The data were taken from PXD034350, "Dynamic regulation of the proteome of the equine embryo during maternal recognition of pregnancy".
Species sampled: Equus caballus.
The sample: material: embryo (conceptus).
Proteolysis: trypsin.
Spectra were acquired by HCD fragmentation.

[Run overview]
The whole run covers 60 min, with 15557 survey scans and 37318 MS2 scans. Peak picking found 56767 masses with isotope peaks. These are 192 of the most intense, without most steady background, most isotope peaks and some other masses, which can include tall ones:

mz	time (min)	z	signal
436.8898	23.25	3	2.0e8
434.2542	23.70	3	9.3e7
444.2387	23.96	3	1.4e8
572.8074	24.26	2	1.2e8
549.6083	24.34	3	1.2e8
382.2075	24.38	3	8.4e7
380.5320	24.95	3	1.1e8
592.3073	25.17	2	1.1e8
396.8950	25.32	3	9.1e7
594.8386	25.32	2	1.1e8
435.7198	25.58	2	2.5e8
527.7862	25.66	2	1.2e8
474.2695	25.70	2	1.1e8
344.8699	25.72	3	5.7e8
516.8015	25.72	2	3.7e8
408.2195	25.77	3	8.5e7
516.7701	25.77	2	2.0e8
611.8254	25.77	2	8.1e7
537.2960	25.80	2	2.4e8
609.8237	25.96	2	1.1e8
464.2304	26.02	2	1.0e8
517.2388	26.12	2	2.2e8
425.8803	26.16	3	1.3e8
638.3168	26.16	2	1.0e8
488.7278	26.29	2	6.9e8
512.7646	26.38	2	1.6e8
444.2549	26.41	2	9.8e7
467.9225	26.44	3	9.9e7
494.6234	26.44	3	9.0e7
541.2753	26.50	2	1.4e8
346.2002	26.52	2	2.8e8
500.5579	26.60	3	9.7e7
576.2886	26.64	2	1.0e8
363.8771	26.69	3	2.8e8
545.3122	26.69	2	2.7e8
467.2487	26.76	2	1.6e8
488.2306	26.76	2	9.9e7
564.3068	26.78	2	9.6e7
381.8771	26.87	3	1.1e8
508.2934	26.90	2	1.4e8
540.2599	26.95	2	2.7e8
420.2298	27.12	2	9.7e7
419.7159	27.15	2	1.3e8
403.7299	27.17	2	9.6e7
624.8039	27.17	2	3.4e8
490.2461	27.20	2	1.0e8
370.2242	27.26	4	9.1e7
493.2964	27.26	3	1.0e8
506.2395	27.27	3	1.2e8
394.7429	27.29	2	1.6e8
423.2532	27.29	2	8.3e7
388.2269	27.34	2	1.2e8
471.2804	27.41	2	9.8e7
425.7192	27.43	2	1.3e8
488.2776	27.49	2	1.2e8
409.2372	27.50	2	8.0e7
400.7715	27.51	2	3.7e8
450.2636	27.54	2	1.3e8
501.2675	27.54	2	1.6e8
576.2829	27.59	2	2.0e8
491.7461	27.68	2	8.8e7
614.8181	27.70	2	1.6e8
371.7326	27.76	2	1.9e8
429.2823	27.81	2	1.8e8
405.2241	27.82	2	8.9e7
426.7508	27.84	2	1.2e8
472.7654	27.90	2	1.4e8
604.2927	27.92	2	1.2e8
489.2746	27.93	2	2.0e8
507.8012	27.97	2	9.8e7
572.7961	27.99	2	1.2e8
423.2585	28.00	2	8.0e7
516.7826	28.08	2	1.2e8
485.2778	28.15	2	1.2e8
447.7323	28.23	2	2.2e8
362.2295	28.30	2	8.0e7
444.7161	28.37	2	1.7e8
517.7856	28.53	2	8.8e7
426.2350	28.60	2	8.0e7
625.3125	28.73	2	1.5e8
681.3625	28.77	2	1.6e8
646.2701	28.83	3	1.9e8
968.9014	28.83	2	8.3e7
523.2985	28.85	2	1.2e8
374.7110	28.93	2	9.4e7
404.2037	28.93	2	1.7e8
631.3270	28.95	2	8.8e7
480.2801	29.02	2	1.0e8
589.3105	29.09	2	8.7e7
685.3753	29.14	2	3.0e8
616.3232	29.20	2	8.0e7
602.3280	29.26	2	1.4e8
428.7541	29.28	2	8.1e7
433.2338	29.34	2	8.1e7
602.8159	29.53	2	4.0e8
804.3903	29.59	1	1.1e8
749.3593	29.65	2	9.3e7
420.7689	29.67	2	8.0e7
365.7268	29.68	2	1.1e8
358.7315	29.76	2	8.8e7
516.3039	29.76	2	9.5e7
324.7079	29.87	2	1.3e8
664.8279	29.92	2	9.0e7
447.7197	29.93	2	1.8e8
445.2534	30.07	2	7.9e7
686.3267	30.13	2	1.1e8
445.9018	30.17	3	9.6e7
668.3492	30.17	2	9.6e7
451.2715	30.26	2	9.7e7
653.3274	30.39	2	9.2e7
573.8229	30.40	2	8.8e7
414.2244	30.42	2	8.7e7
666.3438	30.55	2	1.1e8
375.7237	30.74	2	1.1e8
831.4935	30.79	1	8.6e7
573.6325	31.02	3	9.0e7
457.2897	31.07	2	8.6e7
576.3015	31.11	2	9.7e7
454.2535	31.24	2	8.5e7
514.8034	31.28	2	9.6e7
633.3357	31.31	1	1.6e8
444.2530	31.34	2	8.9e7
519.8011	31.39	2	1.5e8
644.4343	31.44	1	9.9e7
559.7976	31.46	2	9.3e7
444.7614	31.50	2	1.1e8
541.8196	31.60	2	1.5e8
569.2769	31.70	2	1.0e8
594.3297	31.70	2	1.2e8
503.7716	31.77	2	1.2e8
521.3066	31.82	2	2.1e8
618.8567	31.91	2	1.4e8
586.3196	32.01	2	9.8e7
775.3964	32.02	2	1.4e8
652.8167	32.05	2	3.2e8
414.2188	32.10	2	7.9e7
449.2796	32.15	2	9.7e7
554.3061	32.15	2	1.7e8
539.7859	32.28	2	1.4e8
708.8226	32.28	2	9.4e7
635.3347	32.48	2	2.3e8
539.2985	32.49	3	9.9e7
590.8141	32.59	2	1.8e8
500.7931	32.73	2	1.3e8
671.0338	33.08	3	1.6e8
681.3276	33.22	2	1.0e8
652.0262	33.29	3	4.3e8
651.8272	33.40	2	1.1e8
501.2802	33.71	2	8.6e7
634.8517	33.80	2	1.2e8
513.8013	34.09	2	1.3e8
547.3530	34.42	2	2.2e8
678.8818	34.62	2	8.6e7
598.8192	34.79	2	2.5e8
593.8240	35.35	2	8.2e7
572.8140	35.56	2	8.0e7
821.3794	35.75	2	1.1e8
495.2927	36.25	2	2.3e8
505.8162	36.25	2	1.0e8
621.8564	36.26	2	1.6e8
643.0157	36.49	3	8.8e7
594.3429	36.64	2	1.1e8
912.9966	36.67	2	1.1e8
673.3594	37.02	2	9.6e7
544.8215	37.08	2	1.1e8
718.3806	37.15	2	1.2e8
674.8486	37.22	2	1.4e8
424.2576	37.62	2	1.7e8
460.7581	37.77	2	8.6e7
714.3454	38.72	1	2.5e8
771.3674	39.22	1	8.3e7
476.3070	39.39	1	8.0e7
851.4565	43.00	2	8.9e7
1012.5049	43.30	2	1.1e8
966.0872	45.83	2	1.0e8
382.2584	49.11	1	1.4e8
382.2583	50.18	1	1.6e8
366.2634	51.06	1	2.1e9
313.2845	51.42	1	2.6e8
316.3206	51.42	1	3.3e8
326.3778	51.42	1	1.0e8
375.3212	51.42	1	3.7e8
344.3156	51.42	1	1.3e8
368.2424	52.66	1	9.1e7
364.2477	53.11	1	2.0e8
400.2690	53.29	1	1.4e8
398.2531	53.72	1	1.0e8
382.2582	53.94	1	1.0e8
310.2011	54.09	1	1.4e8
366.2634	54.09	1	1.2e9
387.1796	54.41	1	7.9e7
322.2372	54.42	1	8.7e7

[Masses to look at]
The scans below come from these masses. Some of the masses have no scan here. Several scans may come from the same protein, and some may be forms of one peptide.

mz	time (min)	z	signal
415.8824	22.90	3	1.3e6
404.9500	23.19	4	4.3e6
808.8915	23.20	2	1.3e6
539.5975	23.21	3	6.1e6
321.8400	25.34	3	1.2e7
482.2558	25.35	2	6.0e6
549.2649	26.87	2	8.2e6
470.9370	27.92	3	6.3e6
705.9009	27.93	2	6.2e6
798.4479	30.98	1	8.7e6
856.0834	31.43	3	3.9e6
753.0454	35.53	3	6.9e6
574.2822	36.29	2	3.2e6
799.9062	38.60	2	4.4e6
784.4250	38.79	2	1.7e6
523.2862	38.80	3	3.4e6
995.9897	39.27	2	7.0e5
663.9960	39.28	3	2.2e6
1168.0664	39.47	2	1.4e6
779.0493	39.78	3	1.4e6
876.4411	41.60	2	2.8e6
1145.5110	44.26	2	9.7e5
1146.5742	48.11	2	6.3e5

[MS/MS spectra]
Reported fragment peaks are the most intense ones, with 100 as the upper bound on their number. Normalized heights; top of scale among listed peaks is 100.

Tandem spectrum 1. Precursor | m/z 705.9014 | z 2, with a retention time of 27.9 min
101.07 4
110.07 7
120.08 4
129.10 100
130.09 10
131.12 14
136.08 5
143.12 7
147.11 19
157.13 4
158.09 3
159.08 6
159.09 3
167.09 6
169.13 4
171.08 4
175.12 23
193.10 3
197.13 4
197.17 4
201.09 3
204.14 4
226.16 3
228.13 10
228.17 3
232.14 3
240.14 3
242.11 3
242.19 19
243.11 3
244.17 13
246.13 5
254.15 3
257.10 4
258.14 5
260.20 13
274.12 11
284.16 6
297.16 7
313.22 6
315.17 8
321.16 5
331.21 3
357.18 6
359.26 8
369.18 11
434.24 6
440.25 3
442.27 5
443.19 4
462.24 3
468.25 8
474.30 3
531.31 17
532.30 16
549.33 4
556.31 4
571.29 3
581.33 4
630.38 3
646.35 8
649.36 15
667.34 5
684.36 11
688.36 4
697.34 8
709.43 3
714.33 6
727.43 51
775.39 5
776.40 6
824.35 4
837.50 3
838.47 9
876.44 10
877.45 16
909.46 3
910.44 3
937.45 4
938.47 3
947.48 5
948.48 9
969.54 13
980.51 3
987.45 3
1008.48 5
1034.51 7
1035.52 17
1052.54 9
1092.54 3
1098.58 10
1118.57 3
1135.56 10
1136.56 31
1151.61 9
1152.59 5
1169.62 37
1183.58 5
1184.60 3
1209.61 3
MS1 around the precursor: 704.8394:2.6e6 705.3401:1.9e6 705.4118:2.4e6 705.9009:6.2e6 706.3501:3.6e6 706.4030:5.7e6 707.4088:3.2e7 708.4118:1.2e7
Assignments: 147.11: y1 +K | 260.20: y2 +L | 359.26: y3 +V | 531.31: y5 +GD | 630.38: y6 +V | 727.43: y7 +P | 969.54: y9 +NQ | 1098.58: y10 +E | 1169.62: y11 +A | 649.36: y12++ +K | 242.19: b2 +LK | 313.22: b3 +A | 442.27: b4 +E | 556.31: b5 +N | 1052.54: b10 | 1151.61: b11 +V | 129.10: y1-H2O | 130.09: y1-NH3 | 838.47: y8-NH3 | 1152.59: y11-NH3 | 667.34: b6-NH3 | 1035.52: b10-NH3 | 254.15: int PVG | 369.18: int PVGD | 443.19: int AENQ | 468.25: int PVGDV | 581.33: int PVGDVL | 101.07: Q immonium
Possible peptides:
1. LKAENQPVGDVLK - very high
From: Leucine-rich PPR motif-containing protein, mitochondrial (LRPPRC, A0A9L0T6V8)

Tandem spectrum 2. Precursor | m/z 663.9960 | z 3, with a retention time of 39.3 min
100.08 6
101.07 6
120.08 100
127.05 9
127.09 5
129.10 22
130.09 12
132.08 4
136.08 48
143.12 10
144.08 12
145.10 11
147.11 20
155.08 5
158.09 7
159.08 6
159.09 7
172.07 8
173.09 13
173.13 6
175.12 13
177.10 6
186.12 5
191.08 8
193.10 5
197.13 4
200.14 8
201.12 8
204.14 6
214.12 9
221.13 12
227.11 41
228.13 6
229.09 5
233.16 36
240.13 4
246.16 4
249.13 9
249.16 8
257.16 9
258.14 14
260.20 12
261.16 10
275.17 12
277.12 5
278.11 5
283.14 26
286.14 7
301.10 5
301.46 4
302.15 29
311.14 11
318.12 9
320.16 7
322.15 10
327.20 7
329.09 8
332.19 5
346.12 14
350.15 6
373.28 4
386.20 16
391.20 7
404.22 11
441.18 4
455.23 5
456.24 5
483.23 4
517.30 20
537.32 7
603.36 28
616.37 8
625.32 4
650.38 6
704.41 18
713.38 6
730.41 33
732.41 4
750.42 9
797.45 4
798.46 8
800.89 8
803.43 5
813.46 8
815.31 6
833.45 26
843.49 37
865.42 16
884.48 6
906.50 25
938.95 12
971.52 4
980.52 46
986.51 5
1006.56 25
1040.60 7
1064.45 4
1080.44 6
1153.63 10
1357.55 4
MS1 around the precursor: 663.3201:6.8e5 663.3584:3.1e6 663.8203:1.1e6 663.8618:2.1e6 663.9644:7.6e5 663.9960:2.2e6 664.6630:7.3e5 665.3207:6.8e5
Assignments: 147.11: y1 +K | 260.20: y2 +L | 373.28: y3 +L | 813.46: y6 +YYN | 800.89: y12++ | 865.42: y13++ +E | 938.95: y14++ +F | 261.16: b2 +LF | 1064.45: b8 | 129.10: y1-H2O | 130.09: y1-NH3 | 233.16: a2 | 391.20: int YNL | 441.18: int YYN | 101.07: Q immonium | 120.08: F immonium | 136.08: Y immonium
Possible peptides:
1. LFEC(+57.02)DRDQLYYNLLK - very high
From: Leucine-rich PPR motif-containing protein, mitochondrial (LRPPRC, A0A9L0T6V8)

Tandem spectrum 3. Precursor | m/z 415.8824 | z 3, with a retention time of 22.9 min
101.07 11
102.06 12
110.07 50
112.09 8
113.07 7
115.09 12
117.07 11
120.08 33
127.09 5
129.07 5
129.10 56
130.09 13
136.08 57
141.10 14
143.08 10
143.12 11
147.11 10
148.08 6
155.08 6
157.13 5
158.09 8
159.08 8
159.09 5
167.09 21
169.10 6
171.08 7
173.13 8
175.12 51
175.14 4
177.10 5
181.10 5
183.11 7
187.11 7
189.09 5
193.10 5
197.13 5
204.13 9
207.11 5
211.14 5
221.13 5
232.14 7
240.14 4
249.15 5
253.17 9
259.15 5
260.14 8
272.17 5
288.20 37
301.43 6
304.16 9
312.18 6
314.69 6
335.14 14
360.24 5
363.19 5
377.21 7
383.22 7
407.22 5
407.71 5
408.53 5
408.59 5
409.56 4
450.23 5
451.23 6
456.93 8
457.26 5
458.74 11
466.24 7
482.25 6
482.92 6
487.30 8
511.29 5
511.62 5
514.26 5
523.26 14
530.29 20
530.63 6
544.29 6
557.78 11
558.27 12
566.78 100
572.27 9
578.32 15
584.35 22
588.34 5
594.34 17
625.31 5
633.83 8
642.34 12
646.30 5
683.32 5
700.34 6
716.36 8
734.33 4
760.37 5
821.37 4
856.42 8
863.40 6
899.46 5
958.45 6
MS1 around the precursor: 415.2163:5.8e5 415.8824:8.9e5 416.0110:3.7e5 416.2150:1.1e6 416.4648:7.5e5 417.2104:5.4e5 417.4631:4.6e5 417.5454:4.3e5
Assignments: 175.12: y1 +R | 312.18: y2 +H | 383.22: y3 +A | 530.29: y4 +F | 760.37: y6 +TE | 458.74: y7++ +R | 523.26: y8++ +E | 566.78: y9++ +S | 716.36: b6 | 158.09: y1-NH3 | 899.46: y7-NH3 | 450.23: y7-NH3++ | 514.26: y8-H2O++ | 557.78: y9-H2O++ | 558.27: y9-NH3++ | 183.11: b2-H2O | 173.13: a2 | 102.06: E immonium | 110.07: H immonium | 112.09: R-NH3 immonium | 120.08: F immonium
Possible peptides:
1. LSERTEFAHR - very high
From: Leucine-rich PPR motif-containing protein, mitochondrial (LRPPRC, A0A9L0T6V8)

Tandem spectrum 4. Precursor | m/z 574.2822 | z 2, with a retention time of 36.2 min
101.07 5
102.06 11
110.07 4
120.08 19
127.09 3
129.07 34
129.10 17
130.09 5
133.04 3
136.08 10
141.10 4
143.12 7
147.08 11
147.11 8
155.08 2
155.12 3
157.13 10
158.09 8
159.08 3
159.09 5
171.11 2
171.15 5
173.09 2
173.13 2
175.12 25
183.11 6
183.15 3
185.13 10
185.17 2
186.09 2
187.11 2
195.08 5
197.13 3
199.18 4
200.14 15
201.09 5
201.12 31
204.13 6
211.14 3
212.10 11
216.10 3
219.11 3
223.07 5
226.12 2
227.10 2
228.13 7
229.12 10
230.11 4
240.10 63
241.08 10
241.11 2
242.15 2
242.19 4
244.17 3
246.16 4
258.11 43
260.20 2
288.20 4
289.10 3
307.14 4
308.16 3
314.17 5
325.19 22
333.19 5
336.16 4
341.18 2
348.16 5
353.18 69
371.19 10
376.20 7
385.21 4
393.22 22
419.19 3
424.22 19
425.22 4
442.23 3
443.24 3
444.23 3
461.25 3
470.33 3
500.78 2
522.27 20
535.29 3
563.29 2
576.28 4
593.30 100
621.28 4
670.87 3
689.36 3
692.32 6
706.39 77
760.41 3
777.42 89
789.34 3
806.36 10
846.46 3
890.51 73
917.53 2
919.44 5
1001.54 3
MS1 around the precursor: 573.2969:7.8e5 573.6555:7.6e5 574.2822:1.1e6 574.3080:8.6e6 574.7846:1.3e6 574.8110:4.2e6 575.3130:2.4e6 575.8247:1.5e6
Assignments: 147.11: y1 +K | 333.19: y2 +W | 461.25: y3 +Q | 621.28: y4 +C(+57.02) | 692.32: y5 +A | 806.36: y6 +N | 919.44: y7 +L | 229.12: b2 +DL | 129.10: y1-H2O | 130.09: y1-NH3 | 443.24: y3-H2O | 444.23: y3-NH3 | 789.34: y6-NH3 | 201.12: a2 | 101.07: Q immonium | 133.04: C(cam) immonium | 159.09: W immonium
Possible peptides:
1. DLLNAC(+57.02)QWK - high
From: Leucine-rich PPR motif-containing protein, mitochondrial (LRPPRC, A0A9L0T6V8)

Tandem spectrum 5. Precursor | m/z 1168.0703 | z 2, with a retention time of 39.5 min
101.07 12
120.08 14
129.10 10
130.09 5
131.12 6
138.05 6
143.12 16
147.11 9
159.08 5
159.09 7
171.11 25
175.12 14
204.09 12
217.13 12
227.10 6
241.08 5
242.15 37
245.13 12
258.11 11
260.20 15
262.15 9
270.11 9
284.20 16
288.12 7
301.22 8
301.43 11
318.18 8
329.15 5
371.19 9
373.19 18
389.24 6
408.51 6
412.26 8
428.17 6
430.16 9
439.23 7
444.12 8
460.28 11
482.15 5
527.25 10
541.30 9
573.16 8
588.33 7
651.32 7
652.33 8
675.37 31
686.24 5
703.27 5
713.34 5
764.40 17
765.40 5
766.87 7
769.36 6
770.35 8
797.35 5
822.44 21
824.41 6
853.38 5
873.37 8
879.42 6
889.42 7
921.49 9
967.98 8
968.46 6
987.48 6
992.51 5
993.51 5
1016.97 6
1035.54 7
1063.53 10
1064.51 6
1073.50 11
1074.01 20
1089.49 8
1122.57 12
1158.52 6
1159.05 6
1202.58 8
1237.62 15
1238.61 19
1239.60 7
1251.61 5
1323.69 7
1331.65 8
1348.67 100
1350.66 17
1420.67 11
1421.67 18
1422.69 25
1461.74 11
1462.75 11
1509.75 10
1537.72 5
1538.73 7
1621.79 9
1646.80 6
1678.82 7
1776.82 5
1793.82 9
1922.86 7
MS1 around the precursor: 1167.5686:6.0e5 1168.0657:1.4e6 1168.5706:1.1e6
Assignments: 147.11: y1 +K | 260.20: y2 +L | 389.24: y3 +E | 460.28: y4 +A | 588.33: y5 +Q | 675.37: y6 +S | 822.44: y7 +F | 921.49: y8 +V | 1035.54: y9 +N | 1122.57: y10 +S | 1251.61: y11 +E | 1348.67: y12 +P | 1461.74: y13 +L | 1621.79: y14 +C(+57.02) | 1678.82: y15 +G | 1793.82: y16 +N(+0.98) | 1922.86: y17 +E | 171.11: b2 +AV | 284.20: b3 +L | 412.26: b4 +Q | 541.30: b5 +E | 713.34: b7 +N(+0.98)G | 873.37: b8 +C(+57.02) | 129.10: y1-H2O | 130.09: y1-NH3 | 1331.65: y12-NH3 | 1776.82: y16-NH3 | 1016.97: y18-H2O++ | 1073.50: y19-H2O++ | 1074.01: y19-NH3++ | 968.46: b9-H2O | 143.12: a2 | 1159.05: precursor-NH3++ | 227.10: int PE | 242.15: int LQ | 258.11: int QE | 329.15: int QAE | 371.19: int LQE | 428.17: int PESN | 430.16: int QEN(+0.98)G | 527.25: int PESNV | 101.07: Q immonium | 120.08: F immonium | 1462.75: y13 13C
Possible peptides:
1. AVLQEN(+0.98)GC(+57.02)LPESNVFSQAELK with an M+1 precursor - high
From: Leucine-rich PPR motif-containing protein, mitochondrial (LRPPRC, A0A9L0T6V8)

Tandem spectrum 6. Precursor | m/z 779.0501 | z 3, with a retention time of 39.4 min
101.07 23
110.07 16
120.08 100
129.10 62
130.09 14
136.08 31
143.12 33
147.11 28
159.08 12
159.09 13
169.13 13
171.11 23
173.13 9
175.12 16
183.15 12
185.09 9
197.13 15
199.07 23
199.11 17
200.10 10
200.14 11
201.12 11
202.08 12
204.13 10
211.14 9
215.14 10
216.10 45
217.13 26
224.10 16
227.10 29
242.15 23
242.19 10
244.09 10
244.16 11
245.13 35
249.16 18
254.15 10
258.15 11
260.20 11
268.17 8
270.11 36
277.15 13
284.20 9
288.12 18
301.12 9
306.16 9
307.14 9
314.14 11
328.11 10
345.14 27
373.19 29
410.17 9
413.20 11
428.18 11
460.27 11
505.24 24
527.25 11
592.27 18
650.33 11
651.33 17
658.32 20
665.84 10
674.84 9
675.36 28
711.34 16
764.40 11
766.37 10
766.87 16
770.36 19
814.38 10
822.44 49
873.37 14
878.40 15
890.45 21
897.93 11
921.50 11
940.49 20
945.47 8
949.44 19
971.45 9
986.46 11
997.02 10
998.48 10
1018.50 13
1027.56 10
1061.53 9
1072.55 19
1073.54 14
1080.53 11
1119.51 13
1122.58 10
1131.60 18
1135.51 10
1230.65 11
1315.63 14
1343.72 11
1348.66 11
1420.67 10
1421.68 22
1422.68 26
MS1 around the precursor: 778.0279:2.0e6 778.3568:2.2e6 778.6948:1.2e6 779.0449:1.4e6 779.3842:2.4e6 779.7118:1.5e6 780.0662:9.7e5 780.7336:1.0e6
Assignments: 147.11: y1 +K | 260.20: y2 +L | 460.27: y4 +AE | 675.36: y6 +SQ | 822.44: y7 +F | 921.50: y8 +V | 1122.58: y10 +SN | 1348.66: y12 +PE | 674.84: y12++ | 171.11: b2 +AV | 284.20: b3 +L | 873.37: b8 | 986.46: b9 +L | 129.10: y1-H2O | 130.09: y1-NH3 | 242.19: y2-H2O | 665.84: y12-H2O++ | 143.12: a2 | 314.14: int PES | 428.18: int PESN | 527.25: int PESNV | 101.07: Q immonium | 120.08: F immonium
Possible peptides:
1. AVLQEN(+0.98)GC(+57.02)LPESNVFSQAELK with an M+1 precursor - high
From: Leucine-rich PPR motif-containing protein, mitochondrial (LRPPRC, A0A9L0T6V8)

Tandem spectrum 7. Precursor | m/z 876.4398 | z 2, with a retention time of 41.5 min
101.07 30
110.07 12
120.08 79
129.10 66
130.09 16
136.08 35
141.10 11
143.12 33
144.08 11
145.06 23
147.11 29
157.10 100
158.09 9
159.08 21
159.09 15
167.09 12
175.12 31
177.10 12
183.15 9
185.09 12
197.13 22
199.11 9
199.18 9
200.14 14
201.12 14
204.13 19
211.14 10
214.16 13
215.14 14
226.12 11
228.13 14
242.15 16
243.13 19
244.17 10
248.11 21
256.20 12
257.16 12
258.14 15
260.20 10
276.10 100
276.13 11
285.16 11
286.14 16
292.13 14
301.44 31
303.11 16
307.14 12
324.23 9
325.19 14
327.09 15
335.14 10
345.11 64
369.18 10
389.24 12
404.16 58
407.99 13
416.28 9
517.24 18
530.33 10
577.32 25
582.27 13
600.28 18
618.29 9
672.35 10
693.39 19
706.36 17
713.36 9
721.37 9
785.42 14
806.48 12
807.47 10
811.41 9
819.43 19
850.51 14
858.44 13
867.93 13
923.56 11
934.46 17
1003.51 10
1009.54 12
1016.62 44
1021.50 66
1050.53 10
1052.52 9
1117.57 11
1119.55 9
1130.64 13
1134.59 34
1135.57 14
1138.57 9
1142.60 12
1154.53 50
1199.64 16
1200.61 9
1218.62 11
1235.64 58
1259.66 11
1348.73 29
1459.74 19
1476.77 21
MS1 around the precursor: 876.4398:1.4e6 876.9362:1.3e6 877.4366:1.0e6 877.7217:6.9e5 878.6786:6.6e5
Assignments: 147.11: y1 +K | 389.24: y3 +LE | 577.32: y5 +ST | 706.36: y6 +E | 819.43: y7 +L | 934.46: y8 +D | 1021.50: y9 +S | 1134.59: y10 +I | 1235.64: y11 +T | 1348.73: y12 +L | 1476.77: y13 +Q | 145.06: b1 +(+43.01)-T | 276.10: b2 +M | 404.16: b3 +Q | 517.24: b4 +L | 618.29: b5 +T | 129.10: y1-H2O | 130.09: y1-NH3 | 258.14: y2-H2O | 1003.51: y9-H2O | 1117.57: y10-NH3 | 1218.62: y11-NH3 | 1459.74: y13-NH3 | 600.28: b5-H2O | 713.36: b6-H2O | 248.11: a2 | 867.93: precursor-NH3++ | 101.07: Q immonium
Possible peptides:
1. (+43.01)-TMQLTISDLESTLEK - high
From: Leucine-rich PPR motif-containing protein, mitochondrial (LRPPRC, A0A9L0T6V8)

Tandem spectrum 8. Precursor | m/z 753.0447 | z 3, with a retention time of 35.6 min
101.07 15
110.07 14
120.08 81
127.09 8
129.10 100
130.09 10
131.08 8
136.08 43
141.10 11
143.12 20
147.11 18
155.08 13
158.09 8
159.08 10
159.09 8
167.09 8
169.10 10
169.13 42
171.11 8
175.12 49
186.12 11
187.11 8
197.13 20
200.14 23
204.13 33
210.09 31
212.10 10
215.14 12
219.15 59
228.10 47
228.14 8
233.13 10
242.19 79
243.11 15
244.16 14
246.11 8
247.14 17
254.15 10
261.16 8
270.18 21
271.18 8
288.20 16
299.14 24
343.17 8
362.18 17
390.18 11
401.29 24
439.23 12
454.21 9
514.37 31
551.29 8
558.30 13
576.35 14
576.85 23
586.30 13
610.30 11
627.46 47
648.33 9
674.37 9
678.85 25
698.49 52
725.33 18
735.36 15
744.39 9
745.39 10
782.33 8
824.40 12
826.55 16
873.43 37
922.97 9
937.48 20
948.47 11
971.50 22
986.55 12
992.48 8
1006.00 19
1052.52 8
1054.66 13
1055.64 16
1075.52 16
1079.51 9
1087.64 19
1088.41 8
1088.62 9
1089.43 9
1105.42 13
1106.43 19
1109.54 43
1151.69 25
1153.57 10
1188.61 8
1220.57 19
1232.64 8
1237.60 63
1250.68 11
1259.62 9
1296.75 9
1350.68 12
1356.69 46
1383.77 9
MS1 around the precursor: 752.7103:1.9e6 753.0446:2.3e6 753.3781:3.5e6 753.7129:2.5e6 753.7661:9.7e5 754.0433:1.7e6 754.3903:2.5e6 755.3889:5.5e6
Assignments: 175.12: y1 +R | 288.20: y2 +L | 401.29: y3 +L | 514.37: y4 +L | 627.46: y5 +L | 698.49: y6 +A | 826.55: y7 +Q | 1151.69: y11 | 576.35: y11++ | 948.47: y18++ | 1006.00: y19++ +D | 1079.51: y20++ +F | 247.14: b2 +VF | 362.18: b3 +D | 1106.43: b10 | 158.09: y1-NH3 | 271.18: y2-NH3 | 1088.41: b10-H2O | 219.15: a2 | 212.10: int PGG | 299.14: int GSPG | 454.21: int PGGNQ | 101.07: Q immonium | 110.07: H immonium | 120.08: F immonium
Possible peptides:
1. VFDN(+0.98)TC(+57.02)HSGSPGGNQALLLLR - low
2. VFDNTC(+57.02)HSGSPGGNQALLLLR with an M+1 precursor - very low
The 1 Da shift has two readings: isotope or deamidation.
From: Leucine-rich PPR motif-containing protein, mitochondrial (LRPPRC, A0A9L0T6V8), if the peptide is right

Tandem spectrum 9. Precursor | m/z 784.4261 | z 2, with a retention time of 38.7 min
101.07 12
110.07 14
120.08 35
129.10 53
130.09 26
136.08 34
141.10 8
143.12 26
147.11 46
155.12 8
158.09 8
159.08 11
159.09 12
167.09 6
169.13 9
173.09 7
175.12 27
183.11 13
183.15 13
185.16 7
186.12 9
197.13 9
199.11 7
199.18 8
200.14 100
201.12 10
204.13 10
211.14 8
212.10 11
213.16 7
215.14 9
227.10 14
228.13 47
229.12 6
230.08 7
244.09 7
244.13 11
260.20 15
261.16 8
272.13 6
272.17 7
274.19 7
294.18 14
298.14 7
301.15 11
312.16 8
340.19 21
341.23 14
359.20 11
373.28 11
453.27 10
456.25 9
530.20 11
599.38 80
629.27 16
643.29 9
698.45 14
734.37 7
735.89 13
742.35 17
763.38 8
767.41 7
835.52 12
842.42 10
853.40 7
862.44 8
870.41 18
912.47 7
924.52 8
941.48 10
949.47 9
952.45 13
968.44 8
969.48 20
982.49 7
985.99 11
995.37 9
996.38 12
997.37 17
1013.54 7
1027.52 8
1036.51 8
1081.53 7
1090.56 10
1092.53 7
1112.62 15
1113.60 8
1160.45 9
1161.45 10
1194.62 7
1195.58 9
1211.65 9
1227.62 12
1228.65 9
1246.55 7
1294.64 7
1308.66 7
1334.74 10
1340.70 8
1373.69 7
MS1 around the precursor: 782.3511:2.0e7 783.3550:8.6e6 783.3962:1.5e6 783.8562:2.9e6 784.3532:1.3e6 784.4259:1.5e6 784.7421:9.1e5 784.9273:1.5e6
Assignments: 147.11: y1 +K | 260.20: y2 +I | 373.28: y3 +L | 599.38: y5 +PE | 698.45: y6 +V | 835.52: y7 +H | 1112.62: y9 +NY | 1227.62: y10 +D | 1340.70: y11 +L | 228.13: b2 +NL | 456.25: b4 +LD | 870.41: b7 +NYH | 969.48: b8 +V | 1195.58: b10 +PE | 1308.66: b11 +L | 129.10: y1-H2O | 130.09: y1-NH3 | 952.45: b8-NH3 | 200.14: a2 | 842.42: a7 | 941.48: a8 | 340.19: int PEL | 453.27: int PELI | 530.20: int DNYH | 110.07: H immonium | 136.08: Y immonium
Possible peptides:
1. NLLDNYHVPELIK - very high
From: Leucine-rich PPR motif-containing protein, mitochondrial (LRPPRC, A0A9L0T6V8)

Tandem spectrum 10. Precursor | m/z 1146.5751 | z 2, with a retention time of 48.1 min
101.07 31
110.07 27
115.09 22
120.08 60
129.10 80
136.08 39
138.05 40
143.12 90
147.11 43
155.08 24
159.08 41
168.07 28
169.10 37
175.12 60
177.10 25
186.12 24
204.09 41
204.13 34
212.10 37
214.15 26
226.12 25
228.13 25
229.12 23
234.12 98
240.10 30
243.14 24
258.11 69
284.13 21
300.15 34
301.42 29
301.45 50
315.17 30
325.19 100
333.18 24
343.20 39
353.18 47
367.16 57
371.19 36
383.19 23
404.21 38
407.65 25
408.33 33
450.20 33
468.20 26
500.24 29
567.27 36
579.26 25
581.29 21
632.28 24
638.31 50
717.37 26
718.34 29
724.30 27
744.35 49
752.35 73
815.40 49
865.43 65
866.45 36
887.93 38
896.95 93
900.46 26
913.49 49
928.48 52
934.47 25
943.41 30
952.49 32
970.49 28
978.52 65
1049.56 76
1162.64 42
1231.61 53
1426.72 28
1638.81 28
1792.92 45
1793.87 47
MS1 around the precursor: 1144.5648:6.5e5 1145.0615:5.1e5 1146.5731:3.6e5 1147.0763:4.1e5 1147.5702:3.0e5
Assignments: 147.11: y1 +K | 333.18: y2 +E(+57.02) | 404.21: y3 +A | 567.27: y4 +Y | 638.31: y5 +A | 752.35: y6 +N | 865.43: y7 +L | 978.52: y8 +L | 1049.56: y9 +A | 1162.64: y10 +L | 1638.81: y14 | 1792.92: y16 +PG | 896.95: y16++ | 258.11: b3 +EAG | 371.19: b4 +I | 500.24: b5 +E | 129.10: y1-H2O | 315.17: y2-H2O | 952.49: y17-H2O++ | 240.10: b3-H2O | 353.18: b4-H2O | 343.20: a4 | 300.15: int GIE | 367.16: int PGPD | 136.08: Y immonium
Possible peptides:
1. EAGIEPGPDTYLALLNAYAE(+57.02)K - moderate
2. EAGIEPGPDTYLALLNAYAEK(+57.02) - very low
These differ only in where the modification sits.
From: Leucine-rich PPR motif-containing protein, mitochondrial (LRPPRC, A0A9L0T6V8), if the peptide is right

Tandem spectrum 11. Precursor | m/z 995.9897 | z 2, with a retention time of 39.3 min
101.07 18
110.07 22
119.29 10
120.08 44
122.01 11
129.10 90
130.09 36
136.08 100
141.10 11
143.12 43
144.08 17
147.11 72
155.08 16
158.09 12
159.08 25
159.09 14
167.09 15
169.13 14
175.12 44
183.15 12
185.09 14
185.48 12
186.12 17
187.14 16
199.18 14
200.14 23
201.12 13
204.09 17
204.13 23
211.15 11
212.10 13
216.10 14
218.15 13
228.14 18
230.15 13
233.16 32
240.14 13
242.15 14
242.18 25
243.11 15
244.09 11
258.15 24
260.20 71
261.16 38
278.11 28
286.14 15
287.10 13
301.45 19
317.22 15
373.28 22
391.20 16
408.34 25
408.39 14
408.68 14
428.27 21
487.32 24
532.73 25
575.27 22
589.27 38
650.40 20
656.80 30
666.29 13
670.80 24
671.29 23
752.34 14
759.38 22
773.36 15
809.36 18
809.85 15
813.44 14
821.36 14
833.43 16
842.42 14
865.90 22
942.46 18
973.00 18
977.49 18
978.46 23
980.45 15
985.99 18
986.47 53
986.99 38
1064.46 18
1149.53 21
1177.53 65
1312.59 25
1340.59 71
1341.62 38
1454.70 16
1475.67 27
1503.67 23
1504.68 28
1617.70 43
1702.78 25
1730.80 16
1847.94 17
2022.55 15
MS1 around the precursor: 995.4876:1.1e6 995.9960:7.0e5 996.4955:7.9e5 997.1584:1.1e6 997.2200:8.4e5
Assignments: 147.11: y1 +K | 260.20: y2 +L | 373.28: y3 +L | 487.32: y4 +N | 813.44: y6 +YY | 261.16: b2 +LF | 821.36: b6 | 1064.46: b8 +DQ | 532.73: b8++ | 1177.53: b9 +L | 589.27: b9++ | 1340.59: b10 +Y | 670.80: b10++ | 1503.67: b11 +Y | 752.34: b11++ | 1617.70: b12 +N | 809.36: b12++ | 1730.80: b13 +L | 865.90: b13++ | 129.10: y1-H2O | 130.09: y1-NH3 | 242.18: y2-H2O | 233.16: a2 | 1149.53: a9 | 1475.67: a11 | 986.47: precursor-H2O++ | 986.99: precursor-NH3++ | 200.14: int NL-CO | 228.14: int NL | 242.15: int QL | 278.11: int YN | 391.20: int YNL | 101.07: Q immonium | 120.08: F immonium | 136.08: Y immonium | 1504.68: b11 13C
Possible peptides:
1. LFEC(+57.02)DRDQLYYNLLK with an M+1 precursor - very high
From: Leucine-rich PPR motif-containing protein, mitochondrial (LRPPRC, A0A9L0T6V8)

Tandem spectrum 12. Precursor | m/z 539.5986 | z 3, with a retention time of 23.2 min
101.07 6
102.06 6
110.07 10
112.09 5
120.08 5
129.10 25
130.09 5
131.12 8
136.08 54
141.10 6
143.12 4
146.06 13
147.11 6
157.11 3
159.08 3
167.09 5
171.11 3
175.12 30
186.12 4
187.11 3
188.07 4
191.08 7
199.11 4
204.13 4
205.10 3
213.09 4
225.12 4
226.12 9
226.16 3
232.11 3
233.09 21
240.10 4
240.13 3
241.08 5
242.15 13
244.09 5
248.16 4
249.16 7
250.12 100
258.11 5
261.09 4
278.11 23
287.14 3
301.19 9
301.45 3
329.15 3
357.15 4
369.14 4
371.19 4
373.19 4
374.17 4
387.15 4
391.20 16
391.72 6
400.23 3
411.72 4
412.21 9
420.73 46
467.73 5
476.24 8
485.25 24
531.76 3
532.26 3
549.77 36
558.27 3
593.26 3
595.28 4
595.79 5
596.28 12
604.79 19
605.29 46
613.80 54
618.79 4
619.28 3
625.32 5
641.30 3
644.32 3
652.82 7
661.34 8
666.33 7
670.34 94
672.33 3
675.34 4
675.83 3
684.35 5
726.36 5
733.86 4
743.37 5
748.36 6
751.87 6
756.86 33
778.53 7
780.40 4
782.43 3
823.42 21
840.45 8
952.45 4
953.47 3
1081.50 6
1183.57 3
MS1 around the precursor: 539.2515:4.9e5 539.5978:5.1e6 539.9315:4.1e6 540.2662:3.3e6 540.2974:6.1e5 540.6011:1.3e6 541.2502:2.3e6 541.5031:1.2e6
Assignments: 175.12: y1 +R | 420.73: y7++ | 485.25: y8++ +E | 549.77: y9++ +E | 613.80: y10++ +Q | 670.34: y11++ +L | 751.87: y12++ +Y | 278.11: b2 +NY | 391.20: b3 +L | 157.11: y1-H2O | 625.32: y5-NH3 | 726.36: y6-NH3 | 823.42: y7-NH3 | 411.72: y7-H2O++ | 412.21: y7-NH3++ | 476.24: y8-H2O++ | 1081.50: y9-NH3 | 604.79: y10-H2O++ | 605.29: y10-NH3++ | 661.34: y11-H2O++ | 261.09: b2-NH3 | 373.19: b3-H2O | 374.17: b3-NH3 | 250.12: a2 | 171.11: int PT-CO | 199.11: int PT | 240.10: int QE-H2O | 242.15: int LQ | 258.11: int QE | 369.14: int QEE-H2O | 371.19: int LQE | 387.15: int QEE | 666.33: int PTSSHR | 101.07: Q immonium | 102.06: E immonium | 110.07: H immonium | 112.09: R-NH3 immonium | 136.08: Y immonium
Possible peptides:
1. NYLQEEPTSSHRR - very high
From: Leucine-rich PPR motif-containing protein, mitochondrial (LRPPRC, A0A9L0T6V8)

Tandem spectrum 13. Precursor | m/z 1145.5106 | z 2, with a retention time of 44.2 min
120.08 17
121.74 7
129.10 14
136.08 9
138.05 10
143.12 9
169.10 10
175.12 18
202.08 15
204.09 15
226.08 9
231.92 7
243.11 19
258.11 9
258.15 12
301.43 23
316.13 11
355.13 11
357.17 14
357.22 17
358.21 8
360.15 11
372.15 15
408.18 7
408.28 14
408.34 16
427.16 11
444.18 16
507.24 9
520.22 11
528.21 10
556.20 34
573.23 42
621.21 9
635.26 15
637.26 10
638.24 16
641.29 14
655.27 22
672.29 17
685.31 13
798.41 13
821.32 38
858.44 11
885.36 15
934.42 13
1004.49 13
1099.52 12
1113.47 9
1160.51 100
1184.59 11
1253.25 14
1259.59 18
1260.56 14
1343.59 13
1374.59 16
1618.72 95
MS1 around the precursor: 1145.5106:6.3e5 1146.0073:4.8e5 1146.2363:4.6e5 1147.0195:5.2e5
Assignments: 520.22: y4 | 635.26: y5 +D | 821.32: y6 +W | 934.42: y7 +L | 1160.51: y9 +PE | 1259.59: y10 +V | 1374.59: y11 +D | 1618.72: y13 +PF | 202.08: b2 +NS | 316.13: b3 +N | 444.18: b4 +Q | 573.23: b5 +E | 672.29: b6 +V | 129.10: y1-H2O | 258.15: y2-H2O | 427.16: b4-NH3 | 556.20: b5-NH3 | 655.27: b6-NH3 | 1113.47: b10-NH3 | 243.11: int NQ | 258.11: int QE | 357.17: int QEV | 360.15: int PFD | 372.15: int NQE | 641.29: int PELWD | 120.08: F immonium
Possible peptides:
1. NSNQEVPFDVPELWDEDEK - very high
From: Leucine-rich PPR motif-containing protein, mitochondrial (LRPPRC, A0A9L0T6V8)

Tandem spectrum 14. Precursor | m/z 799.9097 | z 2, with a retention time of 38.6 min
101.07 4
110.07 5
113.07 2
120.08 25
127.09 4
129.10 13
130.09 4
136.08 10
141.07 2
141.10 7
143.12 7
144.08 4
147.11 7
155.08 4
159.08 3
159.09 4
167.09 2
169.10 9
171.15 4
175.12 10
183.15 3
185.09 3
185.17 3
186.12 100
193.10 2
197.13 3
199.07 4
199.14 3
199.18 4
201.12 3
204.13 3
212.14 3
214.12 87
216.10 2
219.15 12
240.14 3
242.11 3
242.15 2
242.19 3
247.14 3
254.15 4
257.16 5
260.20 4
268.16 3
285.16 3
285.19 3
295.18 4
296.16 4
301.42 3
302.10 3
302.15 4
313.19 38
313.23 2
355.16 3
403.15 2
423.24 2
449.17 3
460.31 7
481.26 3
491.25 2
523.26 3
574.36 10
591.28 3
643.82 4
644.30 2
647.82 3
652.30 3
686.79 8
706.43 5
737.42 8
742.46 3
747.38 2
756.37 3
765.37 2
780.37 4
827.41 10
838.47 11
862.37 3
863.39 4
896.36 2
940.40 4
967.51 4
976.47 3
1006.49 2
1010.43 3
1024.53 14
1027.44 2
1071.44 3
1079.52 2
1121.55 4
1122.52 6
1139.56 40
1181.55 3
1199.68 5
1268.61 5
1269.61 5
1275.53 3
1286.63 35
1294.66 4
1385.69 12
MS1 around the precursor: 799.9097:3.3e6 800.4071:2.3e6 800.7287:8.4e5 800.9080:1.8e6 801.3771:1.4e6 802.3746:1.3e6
Assignments: 147.11: y1 +K | 260.20: y2 +I | 460.31: y4 +SL | 574.36: y5 +N | 737.42: y6 +Y | 838.47: y7 +T | 967.51: y8 +E | 1024.53: y9 +G | 1139.56: y10 +N(+0.98) | 1286.63: y11 +F | 643.82: y11++ | 1385.69: y12 +V | 214.12: b2 +NV | 313.19: b3 +V | 129.10: y1-H2O | 130.09: y1-NH3 | 242.19: y2-H2O | 1121.55: y10-H2O | 1268.61: y11-H2O | 1269.61: y11-NH3 | 295.18: b3-H2O | 296.16: b3-NH3 | 186.12: a2 | 285.19: a3 | 171.15: int VV-CO | 199.14: int VV | 201.12: int SL | 219.15: int VF-CO | 247.14: int VF | 403.15: int N(+0.98)GET | 449.17: int FN(+0.98)GE | 120.08: F immonium | 136.08: Y immonium
Possible peptides:
1. NVVFN(+0.98)GETYNSLIK - very high
From: Leucine-rich PPR motif-containing protein, mitochondrial (LRPPRC, A0A9L0T6V8)

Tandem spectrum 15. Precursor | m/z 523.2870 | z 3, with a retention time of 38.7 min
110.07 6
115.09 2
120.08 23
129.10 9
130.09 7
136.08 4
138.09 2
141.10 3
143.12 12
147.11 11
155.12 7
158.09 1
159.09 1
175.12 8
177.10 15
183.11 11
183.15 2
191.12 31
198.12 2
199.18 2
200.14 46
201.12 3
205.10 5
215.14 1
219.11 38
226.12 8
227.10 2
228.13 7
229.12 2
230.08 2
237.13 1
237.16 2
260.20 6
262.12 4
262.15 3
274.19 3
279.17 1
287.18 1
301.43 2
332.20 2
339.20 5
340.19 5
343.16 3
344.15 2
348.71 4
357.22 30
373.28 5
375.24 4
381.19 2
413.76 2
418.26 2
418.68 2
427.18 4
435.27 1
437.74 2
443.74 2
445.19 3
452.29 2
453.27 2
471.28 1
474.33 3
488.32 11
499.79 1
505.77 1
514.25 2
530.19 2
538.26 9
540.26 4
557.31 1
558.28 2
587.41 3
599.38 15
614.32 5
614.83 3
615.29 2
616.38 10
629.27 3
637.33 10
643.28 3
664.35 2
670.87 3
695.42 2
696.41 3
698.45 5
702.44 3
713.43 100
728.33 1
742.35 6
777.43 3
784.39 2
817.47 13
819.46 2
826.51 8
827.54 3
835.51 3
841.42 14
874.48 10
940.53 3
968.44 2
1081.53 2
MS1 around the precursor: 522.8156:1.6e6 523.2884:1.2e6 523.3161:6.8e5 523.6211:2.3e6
The same neutral mass as scan 9, at another charge and at about the same time. Shared peaks include scan 9's b2, y1, y2, y3, y5, y6 and y7.
Assignments: 147.11: y1 +K | 260.20: y2 +I | 373.28: y3 +L | 599.38: y5 +PE | 698.45: y6 +V | 835.51: y7 +H | 418.26: y7++ | 499.79: y8++ +Y | 614.32: y10++ +DN | 670.87: y11++ +L | 228.13: b2 +NL | 129.10: y1-H2O | 130.09: y1-NH3 | 200.14: a2 | 110.07: H immonium | 136.08: Y immonium
Possible peptides:
1. NLLDNYHVPELIK - very high
From: Leucine-rich PPR motif-containing protein, mitochondrial (LRPPRC, A0A9L0T6V8)

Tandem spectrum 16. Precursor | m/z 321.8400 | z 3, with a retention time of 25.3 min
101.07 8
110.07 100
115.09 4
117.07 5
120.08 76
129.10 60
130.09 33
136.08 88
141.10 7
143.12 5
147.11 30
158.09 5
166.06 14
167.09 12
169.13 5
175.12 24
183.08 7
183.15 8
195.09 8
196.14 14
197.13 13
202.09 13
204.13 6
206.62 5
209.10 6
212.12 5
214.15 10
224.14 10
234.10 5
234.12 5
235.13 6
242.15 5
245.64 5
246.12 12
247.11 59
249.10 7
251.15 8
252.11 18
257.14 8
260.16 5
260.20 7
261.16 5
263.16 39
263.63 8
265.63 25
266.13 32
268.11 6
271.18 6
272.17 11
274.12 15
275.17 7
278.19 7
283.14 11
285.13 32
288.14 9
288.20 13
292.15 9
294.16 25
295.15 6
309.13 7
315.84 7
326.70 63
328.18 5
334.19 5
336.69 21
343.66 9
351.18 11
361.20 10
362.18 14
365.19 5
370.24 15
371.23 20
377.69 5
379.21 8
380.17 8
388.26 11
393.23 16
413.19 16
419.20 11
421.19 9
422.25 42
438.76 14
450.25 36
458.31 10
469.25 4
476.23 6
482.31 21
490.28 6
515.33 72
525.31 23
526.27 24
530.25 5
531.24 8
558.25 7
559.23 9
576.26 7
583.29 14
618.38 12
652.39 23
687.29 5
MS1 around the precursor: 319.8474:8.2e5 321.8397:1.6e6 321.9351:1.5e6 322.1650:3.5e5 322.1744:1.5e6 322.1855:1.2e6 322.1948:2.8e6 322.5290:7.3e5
Assignments: 147.11: y1 +K | 260.20: y2 +L | 388.26: y3 +Q | 525.31: y4 +H | 263.16: y4++ | 336.69: y5++ +F | 576.26: b4 | 129.10: y1-H2O | 130.09: y1-NH3 | 370.24: y3-H2O | 371.23: y3-NH3 | 328.18: y5-NH3++ | 274.12: b2-H2O | 421.19: b3-H2O | 558.25: b4-H2O | 559.23: b4-NH3 | 687.29: b5-NH3 | 343.66: b5-H2O++ | 101.07: a1 | 315.84: precursor-H2O+++ | 379.21: int HQL | 413.19: int FHQ | 110.07: H immonium | 120.08: F immonium | 136.08: Y immonium
Possible peptides:
1. QYFHQLK - very high
From: Leucine-rich PPR motif-containing protein, mitochondrial (LRPPRC, A0A9L0T6V8)

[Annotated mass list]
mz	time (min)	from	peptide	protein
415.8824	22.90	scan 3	LSERTEFAHR	LRPPRC
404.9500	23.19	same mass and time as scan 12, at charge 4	NYLQEEPTSSHRR	LRPPRC
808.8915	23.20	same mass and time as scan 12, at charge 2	NYLQEEPTSSHRR	LRPPRC
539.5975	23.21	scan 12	NYLQEEPTSSHRR	LRPPRC
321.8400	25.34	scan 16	QYFHQLK	LRPPRC
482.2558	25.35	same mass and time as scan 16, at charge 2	QYFHQLK	LRPPRC
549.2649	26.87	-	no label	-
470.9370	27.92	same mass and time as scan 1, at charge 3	LKAENQPVGDVLK	LRPPRC
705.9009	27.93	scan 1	LKAENQPVGDVLK	LRPPRC
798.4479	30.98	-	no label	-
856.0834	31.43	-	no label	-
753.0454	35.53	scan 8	VFDN(+0.98)TC(+57.02)HSGSPGGNQALLLLR (uncertain)	LRPPRC, if the peptide is right
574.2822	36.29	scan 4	DLLNAC(+57.02)QWK	LRPPRC
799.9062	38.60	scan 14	NVVFN(+0.98)GETYNSLIK	LRPPRC
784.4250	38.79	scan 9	NLLDNYHVPELIK	LRPPRC
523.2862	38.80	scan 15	NLLDNYHVPELIK	LRPPRC
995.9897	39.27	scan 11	LFEC(+57.02)DRDQLYYNLLK with an M+1 precursor	LRPPRC
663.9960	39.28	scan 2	LFEC(+57.02)DRDQLYYNLLK	LRPPRC
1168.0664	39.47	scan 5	AVLQEN(+0.98)GC(+57.02)LPESNVFSQAELK with an M+1 precursor	LRPPRC
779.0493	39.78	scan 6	AVLQEN(+0.98)GC(+57.02)LPESNVFSQAELK with an M+1 precursor	LRPPRC
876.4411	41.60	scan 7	(+43.01)-TMQLTISDLESTLEK	LRPPRC
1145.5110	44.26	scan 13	NSNQEVPFDVPELWDEDEK	LRPPRC
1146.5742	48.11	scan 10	EAGIEPGPDTYLALLNAYAE(+57.02)K (uncertain)	LRPPRC, if the peptide is right

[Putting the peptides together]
- Scans 1, 2, 3, 4, 5, 6, 7, 9, 11, 12, 13, 14, 15 and 16: 11 peptides of Leucine-rich PPR motif-containing protein, mitochondrial (LRPPRC, A0A9L0T6V8). These scans cover residues 67-79, 140-149, 494-514, 607-613, 629-641, 657-684, 950-964, 1003-1021, 1038-1046 and 1062-1075 of its 1369 residues. Scans 8 and 10 may belong here too.